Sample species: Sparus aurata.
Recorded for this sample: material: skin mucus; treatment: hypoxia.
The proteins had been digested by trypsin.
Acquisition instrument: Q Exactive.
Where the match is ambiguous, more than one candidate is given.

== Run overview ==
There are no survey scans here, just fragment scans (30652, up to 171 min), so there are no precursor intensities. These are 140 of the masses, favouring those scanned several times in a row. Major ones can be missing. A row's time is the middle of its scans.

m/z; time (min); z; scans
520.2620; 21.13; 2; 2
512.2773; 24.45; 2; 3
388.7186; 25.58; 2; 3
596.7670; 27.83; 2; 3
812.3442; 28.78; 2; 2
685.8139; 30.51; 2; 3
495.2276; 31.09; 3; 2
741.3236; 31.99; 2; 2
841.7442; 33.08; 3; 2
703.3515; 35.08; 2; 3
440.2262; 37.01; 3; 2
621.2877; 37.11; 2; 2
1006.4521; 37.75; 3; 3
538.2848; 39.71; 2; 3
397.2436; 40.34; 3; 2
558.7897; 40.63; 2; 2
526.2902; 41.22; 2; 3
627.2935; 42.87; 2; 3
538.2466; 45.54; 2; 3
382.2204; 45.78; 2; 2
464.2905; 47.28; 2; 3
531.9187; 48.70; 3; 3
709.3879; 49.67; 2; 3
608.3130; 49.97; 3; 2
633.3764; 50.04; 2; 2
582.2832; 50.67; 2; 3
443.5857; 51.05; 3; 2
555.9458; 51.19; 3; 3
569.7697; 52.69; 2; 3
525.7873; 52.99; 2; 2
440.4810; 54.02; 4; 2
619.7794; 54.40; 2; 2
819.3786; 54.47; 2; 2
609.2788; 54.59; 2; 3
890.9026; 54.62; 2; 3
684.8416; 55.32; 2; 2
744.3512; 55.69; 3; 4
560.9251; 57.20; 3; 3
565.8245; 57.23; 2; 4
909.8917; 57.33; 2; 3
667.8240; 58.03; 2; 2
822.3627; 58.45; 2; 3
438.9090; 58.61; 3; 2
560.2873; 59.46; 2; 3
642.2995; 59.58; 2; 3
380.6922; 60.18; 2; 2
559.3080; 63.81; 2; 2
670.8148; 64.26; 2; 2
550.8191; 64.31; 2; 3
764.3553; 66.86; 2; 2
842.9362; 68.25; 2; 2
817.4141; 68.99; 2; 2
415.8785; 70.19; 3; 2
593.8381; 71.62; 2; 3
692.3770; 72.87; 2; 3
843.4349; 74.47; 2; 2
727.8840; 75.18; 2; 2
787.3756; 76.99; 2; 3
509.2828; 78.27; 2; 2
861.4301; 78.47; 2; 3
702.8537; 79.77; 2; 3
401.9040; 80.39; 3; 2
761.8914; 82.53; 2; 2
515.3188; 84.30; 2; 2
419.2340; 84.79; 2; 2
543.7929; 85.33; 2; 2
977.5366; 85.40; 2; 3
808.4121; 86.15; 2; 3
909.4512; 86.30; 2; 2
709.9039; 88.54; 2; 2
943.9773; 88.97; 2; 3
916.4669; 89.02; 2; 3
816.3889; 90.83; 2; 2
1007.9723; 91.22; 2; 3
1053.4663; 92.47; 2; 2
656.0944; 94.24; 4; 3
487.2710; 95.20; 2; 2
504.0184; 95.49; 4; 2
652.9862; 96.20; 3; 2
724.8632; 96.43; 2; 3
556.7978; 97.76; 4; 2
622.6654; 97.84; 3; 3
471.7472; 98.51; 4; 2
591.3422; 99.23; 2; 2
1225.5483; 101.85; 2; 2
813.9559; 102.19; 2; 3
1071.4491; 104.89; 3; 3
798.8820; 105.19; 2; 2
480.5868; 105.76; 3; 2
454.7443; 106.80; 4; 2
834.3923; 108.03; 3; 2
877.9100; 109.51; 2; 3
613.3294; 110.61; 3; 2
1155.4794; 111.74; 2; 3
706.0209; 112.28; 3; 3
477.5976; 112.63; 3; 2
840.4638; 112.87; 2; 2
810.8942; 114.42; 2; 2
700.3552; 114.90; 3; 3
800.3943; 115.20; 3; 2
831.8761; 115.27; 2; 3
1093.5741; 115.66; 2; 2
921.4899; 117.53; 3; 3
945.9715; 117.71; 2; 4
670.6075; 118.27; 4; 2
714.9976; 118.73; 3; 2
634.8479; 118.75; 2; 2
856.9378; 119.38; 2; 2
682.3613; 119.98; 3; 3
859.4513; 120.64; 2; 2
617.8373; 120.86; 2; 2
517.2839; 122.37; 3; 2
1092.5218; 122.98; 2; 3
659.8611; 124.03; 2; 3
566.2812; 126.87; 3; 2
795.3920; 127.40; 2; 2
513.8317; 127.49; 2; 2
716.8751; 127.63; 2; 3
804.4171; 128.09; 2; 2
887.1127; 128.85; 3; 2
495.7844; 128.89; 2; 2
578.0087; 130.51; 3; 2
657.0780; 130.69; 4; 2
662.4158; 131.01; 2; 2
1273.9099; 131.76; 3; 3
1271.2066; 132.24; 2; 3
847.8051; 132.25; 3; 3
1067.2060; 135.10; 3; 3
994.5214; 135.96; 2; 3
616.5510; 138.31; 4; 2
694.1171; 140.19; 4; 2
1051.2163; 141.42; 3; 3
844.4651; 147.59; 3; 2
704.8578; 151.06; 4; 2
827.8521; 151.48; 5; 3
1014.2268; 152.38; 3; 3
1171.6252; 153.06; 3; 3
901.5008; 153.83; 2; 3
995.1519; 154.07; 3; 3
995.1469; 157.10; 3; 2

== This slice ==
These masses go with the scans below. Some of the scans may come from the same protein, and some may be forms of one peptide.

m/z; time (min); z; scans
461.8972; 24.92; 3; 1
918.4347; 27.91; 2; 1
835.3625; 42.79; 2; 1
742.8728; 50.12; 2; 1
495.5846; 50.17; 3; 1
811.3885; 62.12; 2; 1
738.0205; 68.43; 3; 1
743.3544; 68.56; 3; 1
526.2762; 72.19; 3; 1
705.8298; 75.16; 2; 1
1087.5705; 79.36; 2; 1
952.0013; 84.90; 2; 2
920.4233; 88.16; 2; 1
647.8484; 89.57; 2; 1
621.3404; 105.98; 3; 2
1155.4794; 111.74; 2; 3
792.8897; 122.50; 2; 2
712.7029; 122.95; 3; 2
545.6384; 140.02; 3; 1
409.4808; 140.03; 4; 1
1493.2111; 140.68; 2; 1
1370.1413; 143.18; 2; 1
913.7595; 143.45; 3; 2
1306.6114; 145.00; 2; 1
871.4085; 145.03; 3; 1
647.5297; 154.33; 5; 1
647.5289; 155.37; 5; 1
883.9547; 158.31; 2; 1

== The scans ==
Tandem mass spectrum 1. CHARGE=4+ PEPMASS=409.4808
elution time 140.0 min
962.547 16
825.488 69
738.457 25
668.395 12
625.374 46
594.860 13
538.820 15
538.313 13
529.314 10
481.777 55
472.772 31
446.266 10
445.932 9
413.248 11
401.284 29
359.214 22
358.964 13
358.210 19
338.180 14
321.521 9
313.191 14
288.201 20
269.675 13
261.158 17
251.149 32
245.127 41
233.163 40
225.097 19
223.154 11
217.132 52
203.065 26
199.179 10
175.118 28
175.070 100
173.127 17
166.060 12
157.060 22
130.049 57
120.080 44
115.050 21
Annotation: 175.070 is a2, 825.488 is y7, 481.777 is y8++, 217.132 is int PF-CO, 625.374 is y5, 120.080 is immonium F, 245.127 is int PF, 251.149 is int LH, 472.772 is y8-H2O++, 401.284 is y3, 175.118 is y1, 203.065 is b2, 738.457 is y6, 359.214 is y9+++, 288.201 is y2, 225.097 is int HS, 358.210 is int PFI, 261.158 is y4-NH3++, 962.547 is y8, 313.191 is y5++, 338.180 is int LHS, 269.675 is y4++, 358.964 is y12++++, 594.860 is y10++, 668.395 is y11++, 223.154 is int LH-CO, 413.248 is y7++, 446.266 is y11+++ 13C, 529.314 is y9-H2O++, 445.932 is y11+++, 321.521 is y8+++
Top candidate: DSPFILHSISHLIR
Posterior probability: 0.99
Source protein: Protein FAM111A-like (LOC115589220, A0A671UJ99)

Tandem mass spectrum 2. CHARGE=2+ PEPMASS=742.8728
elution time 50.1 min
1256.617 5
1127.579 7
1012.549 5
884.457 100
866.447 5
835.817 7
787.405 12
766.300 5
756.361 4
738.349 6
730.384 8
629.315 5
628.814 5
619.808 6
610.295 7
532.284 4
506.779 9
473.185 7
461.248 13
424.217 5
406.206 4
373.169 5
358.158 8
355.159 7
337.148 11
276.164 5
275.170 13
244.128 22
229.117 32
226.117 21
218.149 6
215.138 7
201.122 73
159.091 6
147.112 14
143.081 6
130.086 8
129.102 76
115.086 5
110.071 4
Annotation: 884.457 is y9, 129.102 is y1-H2O, 201.122 is a2, 229.117 is b2, 244.128 is int DK, 147.112 is y1, 461.248 is y4, 275.170 is y3, 787.405 is y8, 506.779 is y10++, 730.384 is y7, 130.086 is y1-NH3, 358.158 is b3, 610.295 is int PGPTAW, 473.185 is b4, 1127.579 is y11, 355.159 is int EDK-H2O, 218.149 is y2, 619.808 is y12-H2O++, 159.091 is immonium W, 424.217 is int PGPTA, 373.169 is int EDK, 1012.549 is y10, 1256.617 is y12, 629.315 is y12++ 13C, 866.447 is y9-H2O, 628.814 is y12++, 532.284 is y5
Top candidate: DIEDKPGPTAWGAK
Posterior probability: 0.99
Source protein: Actin-related protein 2/3 complex subunit (zgc:86896, A0A671UDP1)

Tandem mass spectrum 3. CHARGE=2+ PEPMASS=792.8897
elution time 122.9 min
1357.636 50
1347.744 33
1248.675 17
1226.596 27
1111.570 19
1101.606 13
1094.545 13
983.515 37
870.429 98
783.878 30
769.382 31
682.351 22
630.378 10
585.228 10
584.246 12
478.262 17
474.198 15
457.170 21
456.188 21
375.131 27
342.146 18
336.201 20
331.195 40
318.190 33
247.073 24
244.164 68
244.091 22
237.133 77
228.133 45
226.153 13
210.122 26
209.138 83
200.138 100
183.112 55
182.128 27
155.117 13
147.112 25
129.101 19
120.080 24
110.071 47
Annotation: 200.138 is a2, 870.429 is y8, 244.164 is y2, 1357.636 is y12, 228.133 is b2, 331.195 is y3, 983.515 is y9, 769.382 is y7, 783.878 is p-H2O++, 375.131 is int MDQ, 1226.596 is y11, 210.122 is b2-H2O, 147.112 is y1, 120.080 is immonium F, 247.073 is int MD, 244.091 is int DQ, 682.351 is y6, 457.170 is b4-NH3, 456.188 is b4-H2O, 1111.570 is y10, 129.101 is y1-H2O, 342.146 is b3-NH3, 478.262 is y4, 474.198 is b4, 1094.545 is y10-NH3, 226.153 is y2-H2O, 584.246 is b5-H2O, 585.228 is b5-NH3
Top candidate: QVMDQITSGFFSPK
Posterior probability: 0.99
Source protein: Alpha-1,4 glucan phosphorylase (PYGL, A0A671WEA0)

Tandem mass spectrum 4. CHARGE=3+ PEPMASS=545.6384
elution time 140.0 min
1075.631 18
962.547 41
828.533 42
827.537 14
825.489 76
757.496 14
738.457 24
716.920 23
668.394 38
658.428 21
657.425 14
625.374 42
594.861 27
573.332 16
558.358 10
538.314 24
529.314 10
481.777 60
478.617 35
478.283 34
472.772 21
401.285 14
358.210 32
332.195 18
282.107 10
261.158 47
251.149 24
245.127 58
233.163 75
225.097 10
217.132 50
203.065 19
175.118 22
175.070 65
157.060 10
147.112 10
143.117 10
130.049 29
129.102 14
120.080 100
The same neutral mass as scan 1, in a different charge state and at about the same time. The peaks in common include that scan's y3, y5, y6, y7, y8, y8++, y10++ and y11++.
Annotation: 120.080 is immonium F, 825.489 is y7, 175.070 is a2, 481.777 is y8++, 245.127 is int PF, 217.132 is int PF-CO, 261.158 is y4-NH3++, 625.374 is y5, 962.547 is y8, 668.394 is y11++, 478.617 is y12+++ 13C, 478.283 is y12+++, 358.210 is int PFI, 594.861 is y10++, 738.457 is y6, 538.314 is y9++, 251.149 is int LH, 716.920 is y12++, 175.118 is y1, 472.772 is y8-H2O++, 203.065 is b2, 1075.631 is y9, 401.285 is y3, 529.314 is y9-H2O++, 282.107 is b3-H2O, 225.097 is int HS
Top candidate: DSPFILHSISHLIR
Posterior probability: 0.99
Source protein: Protein FAM111A-like (LOC115589220, A0A671UJ99)

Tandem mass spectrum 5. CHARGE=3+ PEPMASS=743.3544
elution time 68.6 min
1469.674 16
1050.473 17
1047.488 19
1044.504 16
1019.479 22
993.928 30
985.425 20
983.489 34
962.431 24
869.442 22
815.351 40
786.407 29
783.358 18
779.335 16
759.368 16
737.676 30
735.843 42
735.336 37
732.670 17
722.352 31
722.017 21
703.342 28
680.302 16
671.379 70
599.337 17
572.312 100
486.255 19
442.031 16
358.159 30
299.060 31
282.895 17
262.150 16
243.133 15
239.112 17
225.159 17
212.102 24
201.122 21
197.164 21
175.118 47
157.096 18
Annotation: 572.312 is y5, 671.379 is y6, 175.118 is y1, 735.843 is y13++ 13C, 815.351 is y14++, 735.336 is y13++, 983.489 is y9-CH4SO, 722.352 is p-CH4SO+++ 13C, 358.159 is int LED, 993.928 is y17++, 737.676 is p-NH3+++, 786.407 is y7, 703.342 is y13-CH4SO++, 212.102 is int PN, 869.442 is y8-CH4SO, 722.017 is p-CH4SO+++, 985.425 is y17-NH3++, 486.255 is b4, 1047.488 is y9, 783.358 is y14-CH4SO++, 225.159 is b2-NH3, 1050.473 is y18++, 239.112 is int TH, 599.337 is b5, 779.335 is b13++, 262.150 is y2, 1469.674 is y13, 759.368 is b6, 1044.504 is b9, 243.133 is int LE
Top candidate: KLEDIC(cam)PSTHNM(ox)DVPNVSR
Posterior probability: 0.99
Source protein: Eukaryotic translation initiation factor 5A (eif5a2, A0A671YTM4)

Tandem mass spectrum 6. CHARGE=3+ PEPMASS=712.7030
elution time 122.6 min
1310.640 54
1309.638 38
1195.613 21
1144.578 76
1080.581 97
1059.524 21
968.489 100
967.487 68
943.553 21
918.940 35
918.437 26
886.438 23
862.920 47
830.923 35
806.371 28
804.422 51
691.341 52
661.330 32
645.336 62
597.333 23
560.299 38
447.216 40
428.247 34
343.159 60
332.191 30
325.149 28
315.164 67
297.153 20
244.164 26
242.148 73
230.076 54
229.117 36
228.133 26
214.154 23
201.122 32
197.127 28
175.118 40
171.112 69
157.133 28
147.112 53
Annotation: 1080.581 is y10-CH4SO, 1144.578 is y10, 171.112 is b2, 645.336 is y5, 343.159 is int LND, 862.920 is y15++, 175.118 is y1, 830.923 is y15-CH4SO++, 918.940 is y16-NH3++ 13C, 806.371 is y14++, 918.437 is y16-NH3++
Top candidate: VAIQLNDTHPAM(ox)AIPELMR
Posterior probability: 0.85
Alternative assignments: VAIQLNDTHPAMAIPELM(ox)R (0.05)
The peaks do not settle the modification site.
Source protein: Alpha-1,4 glucan phosphorylase (PYGL, A0A671WEA0)

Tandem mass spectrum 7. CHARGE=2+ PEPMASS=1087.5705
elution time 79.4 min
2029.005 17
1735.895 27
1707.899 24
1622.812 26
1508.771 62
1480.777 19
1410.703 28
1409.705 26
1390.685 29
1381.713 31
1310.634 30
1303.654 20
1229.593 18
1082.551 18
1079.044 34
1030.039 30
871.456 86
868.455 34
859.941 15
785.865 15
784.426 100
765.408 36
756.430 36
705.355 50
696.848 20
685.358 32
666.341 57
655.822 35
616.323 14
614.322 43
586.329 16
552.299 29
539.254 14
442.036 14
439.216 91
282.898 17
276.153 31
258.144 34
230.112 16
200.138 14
Annotation: 784.426 is b7, 439.216 is y3, 871.456 is b8, 1508.771 is b14, 666.341 is y5, 705.355 is b13++, 614.322 is b5, 765.408 is y6, 756.430 is a7, 655.822 is b12++, 868.455 is b16++, 258.144 is y2-H2O, 1079.044 is p-NH3++, 685.358 is b6, 276.153 is y2, 1381.713 is a13, 1030.039 is y18++, 1310.634 is b12, 1390.685 is y12, 552.299 is y4, 1410.703 is b13 13C, 1735.895 is b16, 1409.705 is b13, 1622.812 is b15, 1707.899 is a16, 1303.654 is y11, 696.848 is b13-NH3++, 1480.777 is a14, 1082.551 is b10, 230.112 is int TQ, 586.329 is a5, 859.941 is b16-NH3++, 539.254 is int PNNNV
Top candidate: DRTQIAVSPNNNVVNIYEK
Posterior probability: 0.90
Source protein: Actin-related protein 2/3 complex subunit (zgc:86896, A0A671UDP1)

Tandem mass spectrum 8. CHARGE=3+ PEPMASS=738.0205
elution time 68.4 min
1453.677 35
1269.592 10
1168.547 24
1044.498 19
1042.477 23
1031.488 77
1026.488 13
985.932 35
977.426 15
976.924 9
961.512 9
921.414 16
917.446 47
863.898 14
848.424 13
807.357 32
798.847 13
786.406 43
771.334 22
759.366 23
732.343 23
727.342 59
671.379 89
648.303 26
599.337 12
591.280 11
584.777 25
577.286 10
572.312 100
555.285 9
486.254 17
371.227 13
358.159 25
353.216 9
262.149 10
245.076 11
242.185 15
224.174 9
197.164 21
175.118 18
Relative to scan 5, the neutral mass is about 16.00 Da lighter. The peaks in common include that scan's b5, b6, b9, y1, y2, y5, y6 and y7. Moved by the same mass, divided by the ion's charge: that scan's b13++ to 771.334, y9 to 1031.488, y13 to 1453.677, y13++ to 727.342, y14++ to 807.357.
Annotation: 572.312 is y5, 671.379 is y6, 1031.488 is y9, 727.342 is y13++, 917.446 is y8, 786.406 is y7, 985.932 is y17++, 1453.677 is y13, 807.357 is y14++, 648.303 is b11++, 358.159 is int LED, 584.777 is y10++, 1168.547 is y10, 1042.477 is y18++, 732.343 is p-NH3+++, 759.366 is b6, 771.334 is b13++, 1044.498 is b9, 175.118 is y1, 486.254 is b4, 921.414 is y16++, 977.426 is y17-NH3++, 242.185 is b2, 863.898 is y15++, 1026.488 is b9-H2O, 798.847 is y14-NH3++, 371.227 is b3, 599.337 is b5, 245.076 is int ED, 591.280 is b10++, 262.149 is y2, 1269.592 is y11, 224.174 is b2-H2O, 555.285 is y5-NH3, 353.216 is b3-H2O, 976.924 is y17-H2O++
Top candidate: KLEDIC(cam)PSTHNMDVPNVSR
Posterior probability: 0.99
Source protein: Eukaryotic translation initiation factor 5A (eif5a2, A0A671YTM4)

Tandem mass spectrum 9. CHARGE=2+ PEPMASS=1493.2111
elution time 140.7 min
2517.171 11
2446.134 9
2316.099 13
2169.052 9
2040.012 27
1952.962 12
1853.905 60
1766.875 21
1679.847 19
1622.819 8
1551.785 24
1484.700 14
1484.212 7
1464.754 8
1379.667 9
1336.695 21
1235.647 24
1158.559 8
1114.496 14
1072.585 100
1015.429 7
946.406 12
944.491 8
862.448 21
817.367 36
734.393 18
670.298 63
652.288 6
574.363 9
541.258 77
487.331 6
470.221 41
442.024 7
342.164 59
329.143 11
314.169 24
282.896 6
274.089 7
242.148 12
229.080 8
Annotation: 1072.585 is y9, 541.258 is b5, 670.298 is b6, 1853.905 is y17, 342.164 is b3, 470.221 is b4, 817.367 is b7, 2040.012 is y19, 314.169 is a3, 1235.647 is y10, 1551.785 is y13, 1336.695 is y11, 1766.875 is y16, 862.448 is y7, 1679.847 is y15, 734.393 is y6, 1484.700 is p-NH3++, 1114.496 is b10-H2O, 2316.099 is y21, 242.148 is int LQ, 1952.962 is y18, 946.406 is b8, 329.143 is int QAE, 574.363 is y5, 2169.052 is y20, 1158.559 is y21++, 1464.754 is y12, 229.080 is b2, 1622.819 is y14, 1484.212 is p-H2O++, 1015.429 is b9-H2O, 487.331 is y4, 652.288 is b6-H2O
Top candidate: (ac)-ADLQAEFESVSSGASQTYPIQC(cam)SALRK
Posterior probability: 0.99
Source protein: Eukaryotic translation initiation factor 5A (eif5a2, A0A671YTM4)

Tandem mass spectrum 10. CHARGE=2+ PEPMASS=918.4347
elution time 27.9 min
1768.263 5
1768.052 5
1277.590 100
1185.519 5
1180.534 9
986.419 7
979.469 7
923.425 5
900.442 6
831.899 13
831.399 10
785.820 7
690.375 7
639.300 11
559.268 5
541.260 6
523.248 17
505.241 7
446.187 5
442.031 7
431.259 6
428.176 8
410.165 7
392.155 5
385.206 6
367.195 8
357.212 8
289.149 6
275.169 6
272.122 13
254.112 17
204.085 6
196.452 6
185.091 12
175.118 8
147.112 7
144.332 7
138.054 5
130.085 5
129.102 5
Annotation: 1277.590 is y13, 254.112 is b3-H2O, 831.899 is y17++ 13C, 272.122 is b3, 185.091 is int SP, 639.300 is y13++, 831.399 is y17++, 1180.534 is y12, 357.212 is y3-NH3, 428.176 is b5-H2O, 690.375 is y7, 147.112 is y1, 979.469 is y10, 275.169 is y2, 385.206 is int PSSL, 541.260 is b6-H2O, 431.259 is y4, 446.187 is b5, 130.085 is y1-NH3, 129.102 is y1-H2O, 559.268 is b6
Top candidate: SSPSSLPSNSSDTSAGVQK
Posterior probability: 0.99
Source protein: Uncharacterized LOC115567962 (si:dkey-92i15.4, A0A671XBJ0)

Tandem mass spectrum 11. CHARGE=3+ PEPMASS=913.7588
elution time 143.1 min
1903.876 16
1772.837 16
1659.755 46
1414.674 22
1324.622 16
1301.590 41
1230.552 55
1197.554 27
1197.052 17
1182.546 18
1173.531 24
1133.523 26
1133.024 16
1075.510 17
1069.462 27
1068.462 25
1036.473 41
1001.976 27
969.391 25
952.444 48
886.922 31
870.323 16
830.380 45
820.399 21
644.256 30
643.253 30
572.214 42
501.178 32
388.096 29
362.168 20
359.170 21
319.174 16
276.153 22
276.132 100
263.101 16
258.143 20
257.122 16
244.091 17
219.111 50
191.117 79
Annotation: 276.132 is b3, 191.117 is a2, 1230.552 is y12, 219.111 is b2, 952.444 is y19++, 1659.755 is y17, 830.380 is y17++, 1301.590 is y13, 1036.473 is y10, 886.922 is y18++, 1197.554 is y24++ 13C, 1001.976 is y20++, 1133.523 is y22++ 13C, 1173.531 is y11, 1414.674 is y14, 276.153 is y2, 359.170 is int MLGG, 820.399 is y8, 258.143 is y2-H2O, 362.168 is int DFV, 1075.510 is y21++, 244.091 is int GAD, 1197.052 is y24++, 1133.024 is y22++, 1903.876 is y19, 1772.837 is y18, 257.122 is int GAGA, 263.101 is int DF
Top candidate: AFGAGADFVMLGGMLAGHSESGGETIEK
Posterior probability: 0.99
Source protein: GMP reductase (GMPR2, A0A671UPA9)

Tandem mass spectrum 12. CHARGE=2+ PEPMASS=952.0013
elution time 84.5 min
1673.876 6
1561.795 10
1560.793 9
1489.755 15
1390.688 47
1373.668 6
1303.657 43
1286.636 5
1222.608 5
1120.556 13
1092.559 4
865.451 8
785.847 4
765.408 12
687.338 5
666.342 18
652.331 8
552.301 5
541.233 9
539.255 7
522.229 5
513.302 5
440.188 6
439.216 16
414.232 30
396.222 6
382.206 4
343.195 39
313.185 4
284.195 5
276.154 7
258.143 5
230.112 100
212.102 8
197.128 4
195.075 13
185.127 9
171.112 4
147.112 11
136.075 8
Compared with scan 7, this peptide measures about 271.14 Da lighter. Shared peaks include that scan's y2, y3, y4, y5, y6, y11 and y12.
Annotation: 230.112 is b2, 1390.688 is y12, 1303.657 is y11, 343.195 is b3, 414.232 is b4, 666.342 is y5, 439.216 is y3, 1489.755 is y13, 765.408 is y6, 147.112 is y1, 1561.795 is y14 13C, 1560.793 is y14, 185.127 is int IA, 652.331 is y11++, 212.102 is b2-H2O, 136.075 is immonium Y, 539.255 is int PNNNV, 276.154 is y2, 1373.668 is y12-NH3, 440.188 is int PNNN, 1673.876 is y15, 396.222 is b4-H2O, 258.143 is y2-H2O, 513.302 is b5, 552.301 is y4, 1286.636 is y11-NH3, 284.195 is int IAV, 687.338 is y12-NH3++, 171.112 is int AV, 1092.559 is y9, 313.185 is int QIA
Top candidate: TQIAVSPNNNVVNIYEK
Posterior probability: 0.99
Source protein: Actin-related protein 2/3 complex subunit (zgc:86896, A0A671UDP1)

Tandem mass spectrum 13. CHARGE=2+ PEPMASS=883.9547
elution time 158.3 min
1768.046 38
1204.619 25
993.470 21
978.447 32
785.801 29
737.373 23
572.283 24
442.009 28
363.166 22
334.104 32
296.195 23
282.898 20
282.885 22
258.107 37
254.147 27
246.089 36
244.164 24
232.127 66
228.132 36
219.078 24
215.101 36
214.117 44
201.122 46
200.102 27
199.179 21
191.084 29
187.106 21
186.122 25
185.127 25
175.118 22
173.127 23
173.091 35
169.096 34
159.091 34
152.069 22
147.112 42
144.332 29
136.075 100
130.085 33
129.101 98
Annotation: 232.127 is y2, 214.117 is b2, 215.101 is y2-NH3, 978.447 is b8, 186.122 is a2, 1204.619 is b10, 572.283 is b5, 363.166 is y3
Top candidate: VNMNIMQFLLLSMNV
Posterior probability: 0.90
Source protein: Calpain 9 (CAPN9, A0A671TLG5)

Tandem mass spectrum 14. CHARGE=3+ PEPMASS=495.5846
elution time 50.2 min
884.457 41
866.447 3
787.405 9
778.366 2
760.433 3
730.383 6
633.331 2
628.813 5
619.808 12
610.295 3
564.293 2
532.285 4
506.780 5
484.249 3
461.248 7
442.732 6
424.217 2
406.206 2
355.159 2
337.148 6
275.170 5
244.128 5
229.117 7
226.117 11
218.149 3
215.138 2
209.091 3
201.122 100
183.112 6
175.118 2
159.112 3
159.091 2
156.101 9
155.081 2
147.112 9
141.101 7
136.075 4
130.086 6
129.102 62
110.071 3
Same neutral mass as scan 2, in a different charge state and at about the same time. Shared peaks include that scan's y3, y4, y5, y7, y8, y9, y10++ and y12++.
Annotation: 201.122 is a2, 129.102 is y1-H2O, 884.457 is y9, 619.808 is y12-H2O++, 147.112 is y1, 787.405 is y8, 461.248 is y4, 229.117 is b2, 442.732 is y9++, 130.086 is y1-NH3, 730.383 is y7, 628.813 is y12++, 506.780 is y10++, 244.128 is int DK, 275.170 is y3, 532.285 is y5, 610.295 is int PGPTAW, 866.447 is y9-H2O, 218.149 is y2, 424.217 is int PGPTA, 564.293 is y11++, 159.091 is immonium W, 155.081 is int PG, 633.331 is y6
Top candidate: DIEDKPGPTAWGAK
Posterior probability: 0.99
Source protein: Actin-related protein 2/3 complex subunit (zgc:86896, A0A671UDP1)

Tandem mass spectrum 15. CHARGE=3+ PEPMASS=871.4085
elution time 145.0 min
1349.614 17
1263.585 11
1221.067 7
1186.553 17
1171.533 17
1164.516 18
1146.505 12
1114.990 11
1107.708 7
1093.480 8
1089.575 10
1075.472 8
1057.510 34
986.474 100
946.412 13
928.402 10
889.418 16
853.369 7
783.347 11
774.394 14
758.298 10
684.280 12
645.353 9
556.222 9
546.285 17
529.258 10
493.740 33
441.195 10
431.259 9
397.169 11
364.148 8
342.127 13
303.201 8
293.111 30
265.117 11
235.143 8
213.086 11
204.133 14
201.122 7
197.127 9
Annotation: 986.474 is y9, 1057.510 is y10, 493.740 is y9++, 293.111 is int YE, 1164.516 is b11, 1186.553 is y11, 546.285 is y5, 1349.614 is y12, 889.418 is y8, 204.133 is y2, 774.394 is y7, 342.127 is int PDE, 946.412 is b9, 684.280 is int PDEVDQ, 1146.505 is b11-H2O, 265.117 is int YE-CO, 397.169 is b4-H2O, 213.086 is int PD, 1263.585 is b12, 758.298 is b7-H2O, 928.402 is b9-H2O, 529.258 is y10++, 441.195 is int PDEV, 645.353 is y6, 431.259 is y4, 556.222 is int PDEVD, 303.201 is y3, 1093.480 is b10, 1075.472 is b10-H2O, 364.148 is int YEA
Top candidate: EGLDMETIGFAVYEAPDEVDQVGK
Posterior probability: 0.99
Source protein: Calpain 9 (CAPN9, A0A671TLG5)

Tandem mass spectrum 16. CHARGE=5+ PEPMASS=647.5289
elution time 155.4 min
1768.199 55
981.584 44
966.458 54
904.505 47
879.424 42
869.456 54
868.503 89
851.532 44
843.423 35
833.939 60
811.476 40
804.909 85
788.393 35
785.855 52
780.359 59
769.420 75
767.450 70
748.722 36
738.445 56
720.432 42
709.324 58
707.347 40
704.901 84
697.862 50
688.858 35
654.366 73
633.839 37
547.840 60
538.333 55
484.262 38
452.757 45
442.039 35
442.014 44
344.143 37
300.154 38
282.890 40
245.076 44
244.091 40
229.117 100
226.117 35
Annotation: 804.909 is y14++, 654.366 is y6, 767.450 is y7, 697.862 is y12++, 904.505 is y8, 452.757 is y8++, 300.154 is b3, 484.262 is y4, 344.143 is int DLD, 688.858 is y12-H2O++
Top candidate: ALDEEINKQQDLDLDVEFDVHLGIAHTR
Posterior probability: 0.90
Source protein: glutamine--fructose-6-phosphate transaminase (isomerizing) (GFPT1, A0A671UJ77)

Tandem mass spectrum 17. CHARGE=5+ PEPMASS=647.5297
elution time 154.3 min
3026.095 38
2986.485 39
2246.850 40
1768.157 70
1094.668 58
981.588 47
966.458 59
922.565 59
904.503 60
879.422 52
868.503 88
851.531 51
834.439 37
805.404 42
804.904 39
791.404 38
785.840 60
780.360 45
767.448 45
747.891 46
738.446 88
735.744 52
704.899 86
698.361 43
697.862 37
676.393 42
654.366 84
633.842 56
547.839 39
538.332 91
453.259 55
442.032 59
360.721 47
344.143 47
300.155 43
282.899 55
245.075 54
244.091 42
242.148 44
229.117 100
Same precursor as scan 16. The peaks in common include that scan's b3, y6, y7, y8, y12++ and y14++.
Annotation: 654.366 is y6, 904.503 is y8, 767.448 is y7, 698.361 is y12++ 13C, 300.155 is b3, 805.404 is y14++ 13C, 804.904 is y14++, 697.862 is y12++
Top candidate: ALDEEINKQQDLDLDVEFDVHLGIAHTR
Posterior probability: 0.60
Source protein: glutamine--fructose-6-phosphate transaminase (isomerizing) (GFPT1, A0A671UJ77), if the peptide is right

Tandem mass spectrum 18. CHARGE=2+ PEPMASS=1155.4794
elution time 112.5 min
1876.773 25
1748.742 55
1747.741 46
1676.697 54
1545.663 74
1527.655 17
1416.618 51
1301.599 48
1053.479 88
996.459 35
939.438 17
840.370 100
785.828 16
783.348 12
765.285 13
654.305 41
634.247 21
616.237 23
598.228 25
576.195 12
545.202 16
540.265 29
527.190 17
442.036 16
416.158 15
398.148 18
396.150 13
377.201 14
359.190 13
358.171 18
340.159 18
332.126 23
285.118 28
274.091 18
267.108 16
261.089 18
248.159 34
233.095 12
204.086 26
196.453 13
Annotation: 840.370 is y7, 1053.479 is y10, 1545.663 is y14, 1748.742 is y16 13C, 1676.697 is y15, 1416.618 is y13, 1301.599 is y12, 1747.741 is y16, 654.305 is y5, 996.459 is y9, 248.159 is y2, 540.265 is y4, 285.118 is b4-H2O, 1876.773 is y17, 332.126 is int MEA, 616.237 is b7-H2O, 634.247 is b7, 261.089 is int ME, 1527.655 is y14-H2O, 939.438 is y8, 545.202 is b6-H2O, 416.158 is b5-H2O, 377.201 is y3, 359.190 is y3-H2O, 765.285 is b8, 233.095 is int TM, 783.348 is y6
Top candidate: GGSTMEAMEDFTGGVGENYETK
Posterior probability: 0.99
Source protein: Calpain 9 (CAPN9, A0A671TLG5)

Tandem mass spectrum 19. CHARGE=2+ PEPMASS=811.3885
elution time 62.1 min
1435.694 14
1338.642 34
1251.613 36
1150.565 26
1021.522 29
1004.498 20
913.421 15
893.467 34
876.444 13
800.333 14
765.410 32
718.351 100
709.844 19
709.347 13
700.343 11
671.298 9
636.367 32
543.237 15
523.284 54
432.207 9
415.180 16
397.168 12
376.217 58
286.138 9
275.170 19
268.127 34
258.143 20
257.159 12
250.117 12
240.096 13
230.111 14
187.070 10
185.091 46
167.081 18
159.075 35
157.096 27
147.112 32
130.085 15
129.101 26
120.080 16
Annotation: 718.351 is y12++, 376.217 is y3, 523.284 is y4, 185.091 is int PS, 1251.613 is y10, 159.075 is a2, 893.467 is y7, 1338.642 is y11, 268.127 is int PST-H2O, 147.112 is y1, 636.367 is y5, 765.410 is y6, 1021.522 is y8, 157.096 is int PS-CO, 1150.565 is y9, 129.101 is y1-H2O, 258.143 is y2-NH3, 1004.498 is y8-NH3, 275.170 is y2, 709.844 is y12-NH3++, 167.081 is int PS-H2O, 120.080 is immonium F, 415.180 is int PSTE, 130.085 is y1-NH3, 543.237 is int PSTEQ, 230.111 is int TQ, 1435.694 is y12, 709.347 is y12-H2O++, 876.444 is y7-NH3, 257.159 is y2-H2O, 187.070 is b2, 671.298 is int PSTEQQ, 286.138 is int PST
Top candidate: DAPSTEQQELFTQK
Posterior probability: 0.99
Source protein: Serine/threonine protein phosphatase 2A regulatory subunit (PPP2R5A, A0A671VE42)

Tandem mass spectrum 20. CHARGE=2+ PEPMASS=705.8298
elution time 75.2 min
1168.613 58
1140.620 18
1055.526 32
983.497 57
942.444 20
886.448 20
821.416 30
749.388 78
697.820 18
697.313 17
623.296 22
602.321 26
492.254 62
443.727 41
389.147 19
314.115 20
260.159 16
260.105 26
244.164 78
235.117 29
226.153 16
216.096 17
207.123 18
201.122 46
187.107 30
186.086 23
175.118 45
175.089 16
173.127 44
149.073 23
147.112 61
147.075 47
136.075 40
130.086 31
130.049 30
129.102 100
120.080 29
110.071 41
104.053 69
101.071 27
Annotation: 749.388 is y6, 492.254 is y8++, 983.497 is y8, 175.118 is y1, 110.071 is immonium H, 443.727 is y7++, 120.080 is immonium F, 101.071 is immonium Q, 602.321 is y5, 886.448 is y7, 314.115 is b3, 697.820 is p-NH3++ 13C, 697.313 is p-NH3++
Top candidate: C(pyrocam)VANPHFQVAER
Posterior probability: 0.70
Source protein: Serine/threonine protein phosphatase 2A regulatory subunit (PPP2R5A, A0A671VE42), if the peptide is right

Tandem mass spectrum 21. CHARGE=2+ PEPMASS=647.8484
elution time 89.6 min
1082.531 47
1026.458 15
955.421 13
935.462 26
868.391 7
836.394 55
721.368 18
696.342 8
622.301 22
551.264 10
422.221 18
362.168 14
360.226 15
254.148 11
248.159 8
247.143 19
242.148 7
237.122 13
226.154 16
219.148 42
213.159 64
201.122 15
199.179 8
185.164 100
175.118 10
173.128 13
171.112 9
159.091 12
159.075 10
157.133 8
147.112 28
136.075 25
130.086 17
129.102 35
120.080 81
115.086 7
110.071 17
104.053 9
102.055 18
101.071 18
Annotation: 185.164 is a2, 120.080 is immonium F, 213.159 is b2, 836.394 is y8, 1082.531 is y10, 219.148 is int VF-CO, 129.102 is y1-H2O, 147.112 is y1, 935.462 is y9, 622.301 is y6, 247.143 is int VF, 102.055 is immonium E, 422.221 is y4, 721.368 is y7, 130.086 is y1-NH3, 360.226 is b3, 362.168 is int FVD, 551.264 is y5, 171.112 is int VA, 248.159 is y2
Top candidate: LVFVDVAESSTK
Posterior probability: 0.99
Source protein: Ubiquitin-conjugating enzyme E2 variant 3-like (uevld, A0A671XVE8)

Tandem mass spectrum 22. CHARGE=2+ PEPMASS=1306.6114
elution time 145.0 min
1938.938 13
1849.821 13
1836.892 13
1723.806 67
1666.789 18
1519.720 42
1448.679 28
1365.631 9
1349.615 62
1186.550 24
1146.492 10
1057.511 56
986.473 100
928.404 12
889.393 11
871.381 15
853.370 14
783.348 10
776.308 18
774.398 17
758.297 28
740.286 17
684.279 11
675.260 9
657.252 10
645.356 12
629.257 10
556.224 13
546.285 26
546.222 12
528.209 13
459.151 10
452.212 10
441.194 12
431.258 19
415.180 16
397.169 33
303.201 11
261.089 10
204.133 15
The same neutral mass as scan 15, in a different charge state and at about the same time. The peaks in common include that scan's y4, y5, y6, y7, y9, y10, y11 and y12.
Annotation: 986.473 is y9, 1349.615 is y12, 1057.511 is y10, 1519.720 is y14, 397.169 is b4-H2O, 1448.679 is y13, 758.297 is b7-H2O, 546.285 is y5, 1186.550 is y11, 431.258 is y4, 776.308 is b7, 1666.789 is y15, 774.398 is y7, 415.180 is b4, 204.133 is y2, 871.381 is b8-H2O, 556.224 is int PDEVD, 1836.892 is y17, 528.209 is b5-H2O, 928.404 is b9-H2O, 645.356 is y6, 546.222 is b5, 441.194 is int PDEV, 303.201 is y3, 889.393 is b8, 684.279 is int PDEVDQ, 261.089 is int ME, 657.252 is b6-H2O, 675.260 is b6
Top candidate: EGLDMETIGFAVYEAPDEVDQVGK
Posterior probability: 0.99
Source protein: Calpain 9 (CAPN9, A0A671TLG5)

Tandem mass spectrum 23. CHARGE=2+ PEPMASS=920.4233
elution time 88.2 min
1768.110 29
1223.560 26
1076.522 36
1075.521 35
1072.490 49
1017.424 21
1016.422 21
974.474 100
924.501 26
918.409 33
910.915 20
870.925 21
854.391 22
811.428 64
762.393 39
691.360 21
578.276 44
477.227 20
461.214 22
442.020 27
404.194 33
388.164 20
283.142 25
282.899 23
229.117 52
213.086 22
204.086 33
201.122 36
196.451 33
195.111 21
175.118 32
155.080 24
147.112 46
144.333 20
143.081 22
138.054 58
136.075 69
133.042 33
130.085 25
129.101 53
Annotation: 974.474 is y9, 129.101 is y1-H2O, 229.117 is b2, 147.112 is y1, 578.276 is y5, 762.393 is y7, 1076.522 is y10 13C, 201.122 is a2, 1075.521 is y10, 133.042 is immonium C(cam), 130.085 is y1-NH3, 691.360 is y6, 388.164 is int IC(cam)N, 477.227 is y4
Top candidate: VEIC(cam)NM(ox)TPDALTDNTK via the M+2 peak
Posterior probability: 0.98
Source protein: Calpain 9 (CAPN9, A0A671TLG5)

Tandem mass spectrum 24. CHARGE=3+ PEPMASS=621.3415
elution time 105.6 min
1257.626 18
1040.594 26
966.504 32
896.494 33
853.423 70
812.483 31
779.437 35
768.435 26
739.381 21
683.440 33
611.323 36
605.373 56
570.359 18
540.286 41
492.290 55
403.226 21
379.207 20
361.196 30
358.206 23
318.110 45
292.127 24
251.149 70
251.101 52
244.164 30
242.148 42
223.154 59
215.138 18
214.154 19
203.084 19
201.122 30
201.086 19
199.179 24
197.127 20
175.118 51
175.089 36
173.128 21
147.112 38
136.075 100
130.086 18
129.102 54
Annotation: 136.075 is immonium Y, 853.423 is y7, 251.149 is b2, 223.154 is a2, 605.373 is b5, 492.290 is b4, 175.118 is y1, 242.148 is int LQ, 540.286 is y4, 611.323 is y5, 896.494 is b7, 966.504 is y8, 361.196 is b3-H2O, 768.435 is b6, 292.127 is int YQ, 403.226 is y3, 739.381 is y6, 379.207 is b3, 214.154 is int LQ-CO, 1257.626 is y10
Top candidate: HLQIIYQINQAHLDR
Posterior probability: 0.99
Source protein: Alpha-1,4 glucan phosphorylase (PYGL, A0A671WEA0)

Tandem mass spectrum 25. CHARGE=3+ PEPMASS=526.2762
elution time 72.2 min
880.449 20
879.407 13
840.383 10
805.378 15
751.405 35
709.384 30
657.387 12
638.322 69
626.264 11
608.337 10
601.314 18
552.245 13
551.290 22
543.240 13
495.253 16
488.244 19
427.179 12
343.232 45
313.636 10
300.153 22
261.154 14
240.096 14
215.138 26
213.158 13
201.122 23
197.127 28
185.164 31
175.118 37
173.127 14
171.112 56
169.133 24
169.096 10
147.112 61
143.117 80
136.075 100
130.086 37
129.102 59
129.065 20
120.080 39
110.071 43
Annotation: 136.075 is immonium Y, 147.112 is y1, 129.102 is y1-H2O, 343.232 is y3, 110.071 is immonium H, 130.086 is y1-NH3, 240.096 is b2-NH3, 552.245 is b9-H2O++, 657.387 is y6, 626.264 is b5-H2O, 313.636 is b5-H2O++, 608.337 is y10-H2O++
Top candidate: QQSYHYLNSLPVK
Posterior probability: 0.90
Source protein: NPC intracellular cholesterol transporter 2 (NPC2, A0A671U8U5)

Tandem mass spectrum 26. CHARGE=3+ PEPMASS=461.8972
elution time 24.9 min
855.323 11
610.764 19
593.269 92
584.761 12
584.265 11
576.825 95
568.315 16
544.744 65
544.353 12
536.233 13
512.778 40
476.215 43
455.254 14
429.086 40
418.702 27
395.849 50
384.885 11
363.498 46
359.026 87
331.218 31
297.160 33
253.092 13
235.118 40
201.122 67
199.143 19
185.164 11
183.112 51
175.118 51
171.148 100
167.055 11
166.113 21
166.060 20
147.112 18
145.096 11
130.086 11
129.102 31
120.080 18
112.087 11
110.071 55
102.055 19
Annotation: 171.148 is a2, 593.269 is y9++, 544.744 is y8++, 110.071 is immonium H, 175.118 is y1, 395.849 is y9+++, 363.498 is y8+++, 476.215 is y7++, 235.118 is int PH, 297.160 is y4++, 331.218 is y2, 418.702 is y6++, 166.113 is y2++, 199.143 is b2, 120.080 is immonium F, 253.092 is int HD, 536.233 is y8-NH3++, 584.761 is y9-NH3++, 112.087 is immonium R-NH3, 584.265 is y9-H2O++
Top candidate: VVPHDQDFDRR
Posterior probability: 0.99
Source protein: Calpain 9 (CAPN9, A0A671TLG5)

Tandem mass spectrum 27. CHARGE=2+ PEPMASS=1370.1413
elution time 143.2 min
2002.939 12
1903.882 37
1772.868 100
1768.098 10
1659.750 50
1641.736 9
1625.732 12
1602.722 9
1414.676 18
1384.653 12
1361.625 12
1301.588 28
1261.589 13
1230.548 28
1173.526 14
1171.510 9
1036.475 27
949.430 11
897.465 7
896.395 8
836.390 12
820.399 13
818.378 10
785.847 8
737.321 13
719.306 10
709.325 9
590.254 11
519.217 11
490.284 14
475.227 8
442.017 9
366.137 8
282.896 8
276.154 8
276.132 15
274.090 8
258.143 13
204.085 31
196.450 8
Same neutral mass as scan 11, at another charge and at about the same time. Recurring here: that scan's y8, y10, y11, y12, y13, y14, y17 and y19.
Annotation: 1659.750 is y17, 1903.882 is y19, 1301.588 is y13, 1230.548 is y12, 1036.475 is y10, 1414.676 is y14, 276.132 is b3, 1173.526 is y11, 490.284 is y4, 258.143 is y2-H2O, 820.399 is y8, 737.321 is b8, 836.390 is b9, 2002.939 is y20, 1361.625 is p-NH3++, 949.430 is y9, 590.254 is b7, 818.378 is b9-H2O, 719.306 is b8-H2O, 1641.736 is y17-H2O, 1602.722 is y16, 709.325 is a8, 475.227 is b6, 276.154 is y2
Top candidate: AFGAGADFVMLGGMLAGHSESGGETIEK
Posterior probability: 0.99
Source protein: GMP reductase (GMPR2, A0A671UPA9)

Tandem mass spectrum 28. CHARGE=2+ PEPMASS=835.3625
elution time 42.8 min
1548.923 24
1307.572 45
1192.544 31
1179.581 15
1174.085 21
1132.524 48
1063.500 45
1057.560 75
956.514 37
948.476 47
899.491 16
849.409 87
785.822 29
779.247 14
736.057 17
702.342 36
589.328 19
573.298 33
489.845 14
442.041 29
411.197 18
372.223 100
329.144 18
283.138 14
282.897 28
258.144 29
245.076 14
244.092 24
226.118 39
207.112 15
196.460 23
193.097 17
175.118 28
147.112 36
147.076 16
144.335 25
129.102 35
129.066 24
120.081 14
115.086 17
Annotation: 372.223 is y3, 849.409 is y7, 948.476 is y8, 1307.572 is y11, 1063.500 is y9, 226.118 is int PQ, 702.342 is y6, 147.112 is y1, 129.102 is y1-H2O, 573.298 is y5, 1192.544 is y10, 258.144 is y2-NH3, 244.092 is b3-H2O, 147.076 is a2, 120.081 is immonium F, 245.076 is int DE
Top candidate: SSSTDEDVFESNPQK
Posterior probability: 0.99
Source protein: Uncharacterized LOC115567962 (si:dkey-92i15.4, A0A671XBJ0)

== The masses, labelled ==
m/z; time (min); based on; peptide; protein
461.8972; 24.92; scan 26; VVPHDQDFDRR; CAPN9
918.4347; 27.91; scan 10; SSPSSLPSNSSDTSAGVQK; si:dkey-92i15.4
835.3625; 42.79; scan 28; SSSTDEDVFESNPQK; si:dkey-92i15.4
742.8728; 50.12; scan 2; DIEDKPGPTAWGAK; Actin-related protein 2/3 complex subunit (A0A671UDP1)
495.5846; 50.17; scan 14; DIEDKPGPTAWGAK; Actin-related protein 2/3 complex subunit (A0A671UDP1)
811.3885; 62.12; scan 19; DAPSTEQQELFTQK; PPP2R5A
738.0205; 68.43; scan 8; KLEDIC(cam)PSTHNMDVPNVSR; eif5a2
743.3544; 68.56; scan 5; KLEDIC(cam)PSTHNM(ox)DVPNVSR; eif5a2
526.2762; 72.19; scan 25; QQSYHYLNSLPVK; NPC2
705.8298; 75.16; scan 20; C(pyrocam)VANPHFQVAER (uncertain); PPP2R5A, if the peptide is right
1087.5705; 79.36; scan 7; DRTQIAVSPNNNVVNIYEK; Actin-related protein 2/3 complex subunit (A0A671UDP1)
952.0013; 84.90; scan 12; TQIAVSPNNNVVNIYEK; Actin-related protein 2/3 complex subunit (A0A671UDP1)
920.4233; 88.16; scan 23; VEIC(cam)NM(ox)TPDALTDNTK via the M+2 peak; CAPN9
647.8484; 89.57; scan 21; LVFVDVAESSTK; uevld
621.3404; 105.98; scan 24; HLQIIYQINQAHLDR; PYGL
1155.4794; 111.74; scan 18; GGSTMEAMEDFTGGVGENYETK; CAPN9
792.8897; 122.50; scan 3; QVMDQITSGFFSPK; PYGL
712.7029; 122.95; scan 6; VAIQLNDTHPAM(ox)AIPELMR (site uncertain); PYGL
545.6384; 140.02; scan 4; DSPFILHSISHLIR; Protein FAM111A-like (A0A671UJ99)
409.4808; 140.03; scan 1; DSPFILHSISHLIR; Protein FAM111A-like (A0A671UJ99)
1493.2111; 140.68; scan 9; (ac)-ADLQAEFESVSSGASQTYPIQC(cam)SALRK; eif5a2
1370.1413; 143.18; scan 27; AFGAGADFVMLGGMLAGHSESGGETIEK; GMPR2
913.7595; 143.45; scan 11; AFGAGADFVMLGGMLAGHSESGGETIEK; GMPR2
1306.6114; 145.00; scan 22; EGLDMETIGFAVYEAPDEVDQVGK; CAPN9
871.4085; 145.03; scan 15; EGLDMETIGFAVYEAPDEVDQVGK; CAPN9
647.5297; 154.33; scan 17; ALDEEINKQQDLDLDVEFDVHLGIAHTR (uncertain); GFPT1, if the peptide is right
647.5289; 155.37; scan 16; ALDEEINKQQDLDLDVEFDVHLGIAHTR; GFPT1
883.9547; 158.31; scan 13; VNMNIMQFLLLSMNV; CAPN9

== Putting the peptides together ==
- Scans 2, 7, 12 and 14: 3 peptides of Actin-related protein 2/3 complex subunit (zgc:86896, A0A671UDP1). These scans cover residues 19-37 and 175-188 of its 358 residues.
- Scans 3, 6 and 24: 3 peptides of Alpha-1,4 glucan phosphorylase (PYGL, A0A671WEA0). These scans cover residues 332-350, 398-412 and 739-752 of its 853 residues.
- Scans 5, 8 and 9: 2 peptides of Eukaryotic translation initiation factor 5A (eif5a2, A0A671YTM4). These scans cover residues 2-28 and 69-87 of its 154 residues.
- Scans 10 and 28: 2 peptides of Uncharacterized LOC115567962 (si:dkey-92i15.4, A0A671XBJ0). These scans cover residues 436-450 and 633-651 of its 1079 residues.
- Scans 13, 15, 18, 22, 23 and 26: 5 peptides of Calpain 9 (CAPN9, A0A671TLG5). These scans cover residues 112-122, 185-206, 326-341, 406-429 and 671-685 of its 685 residues.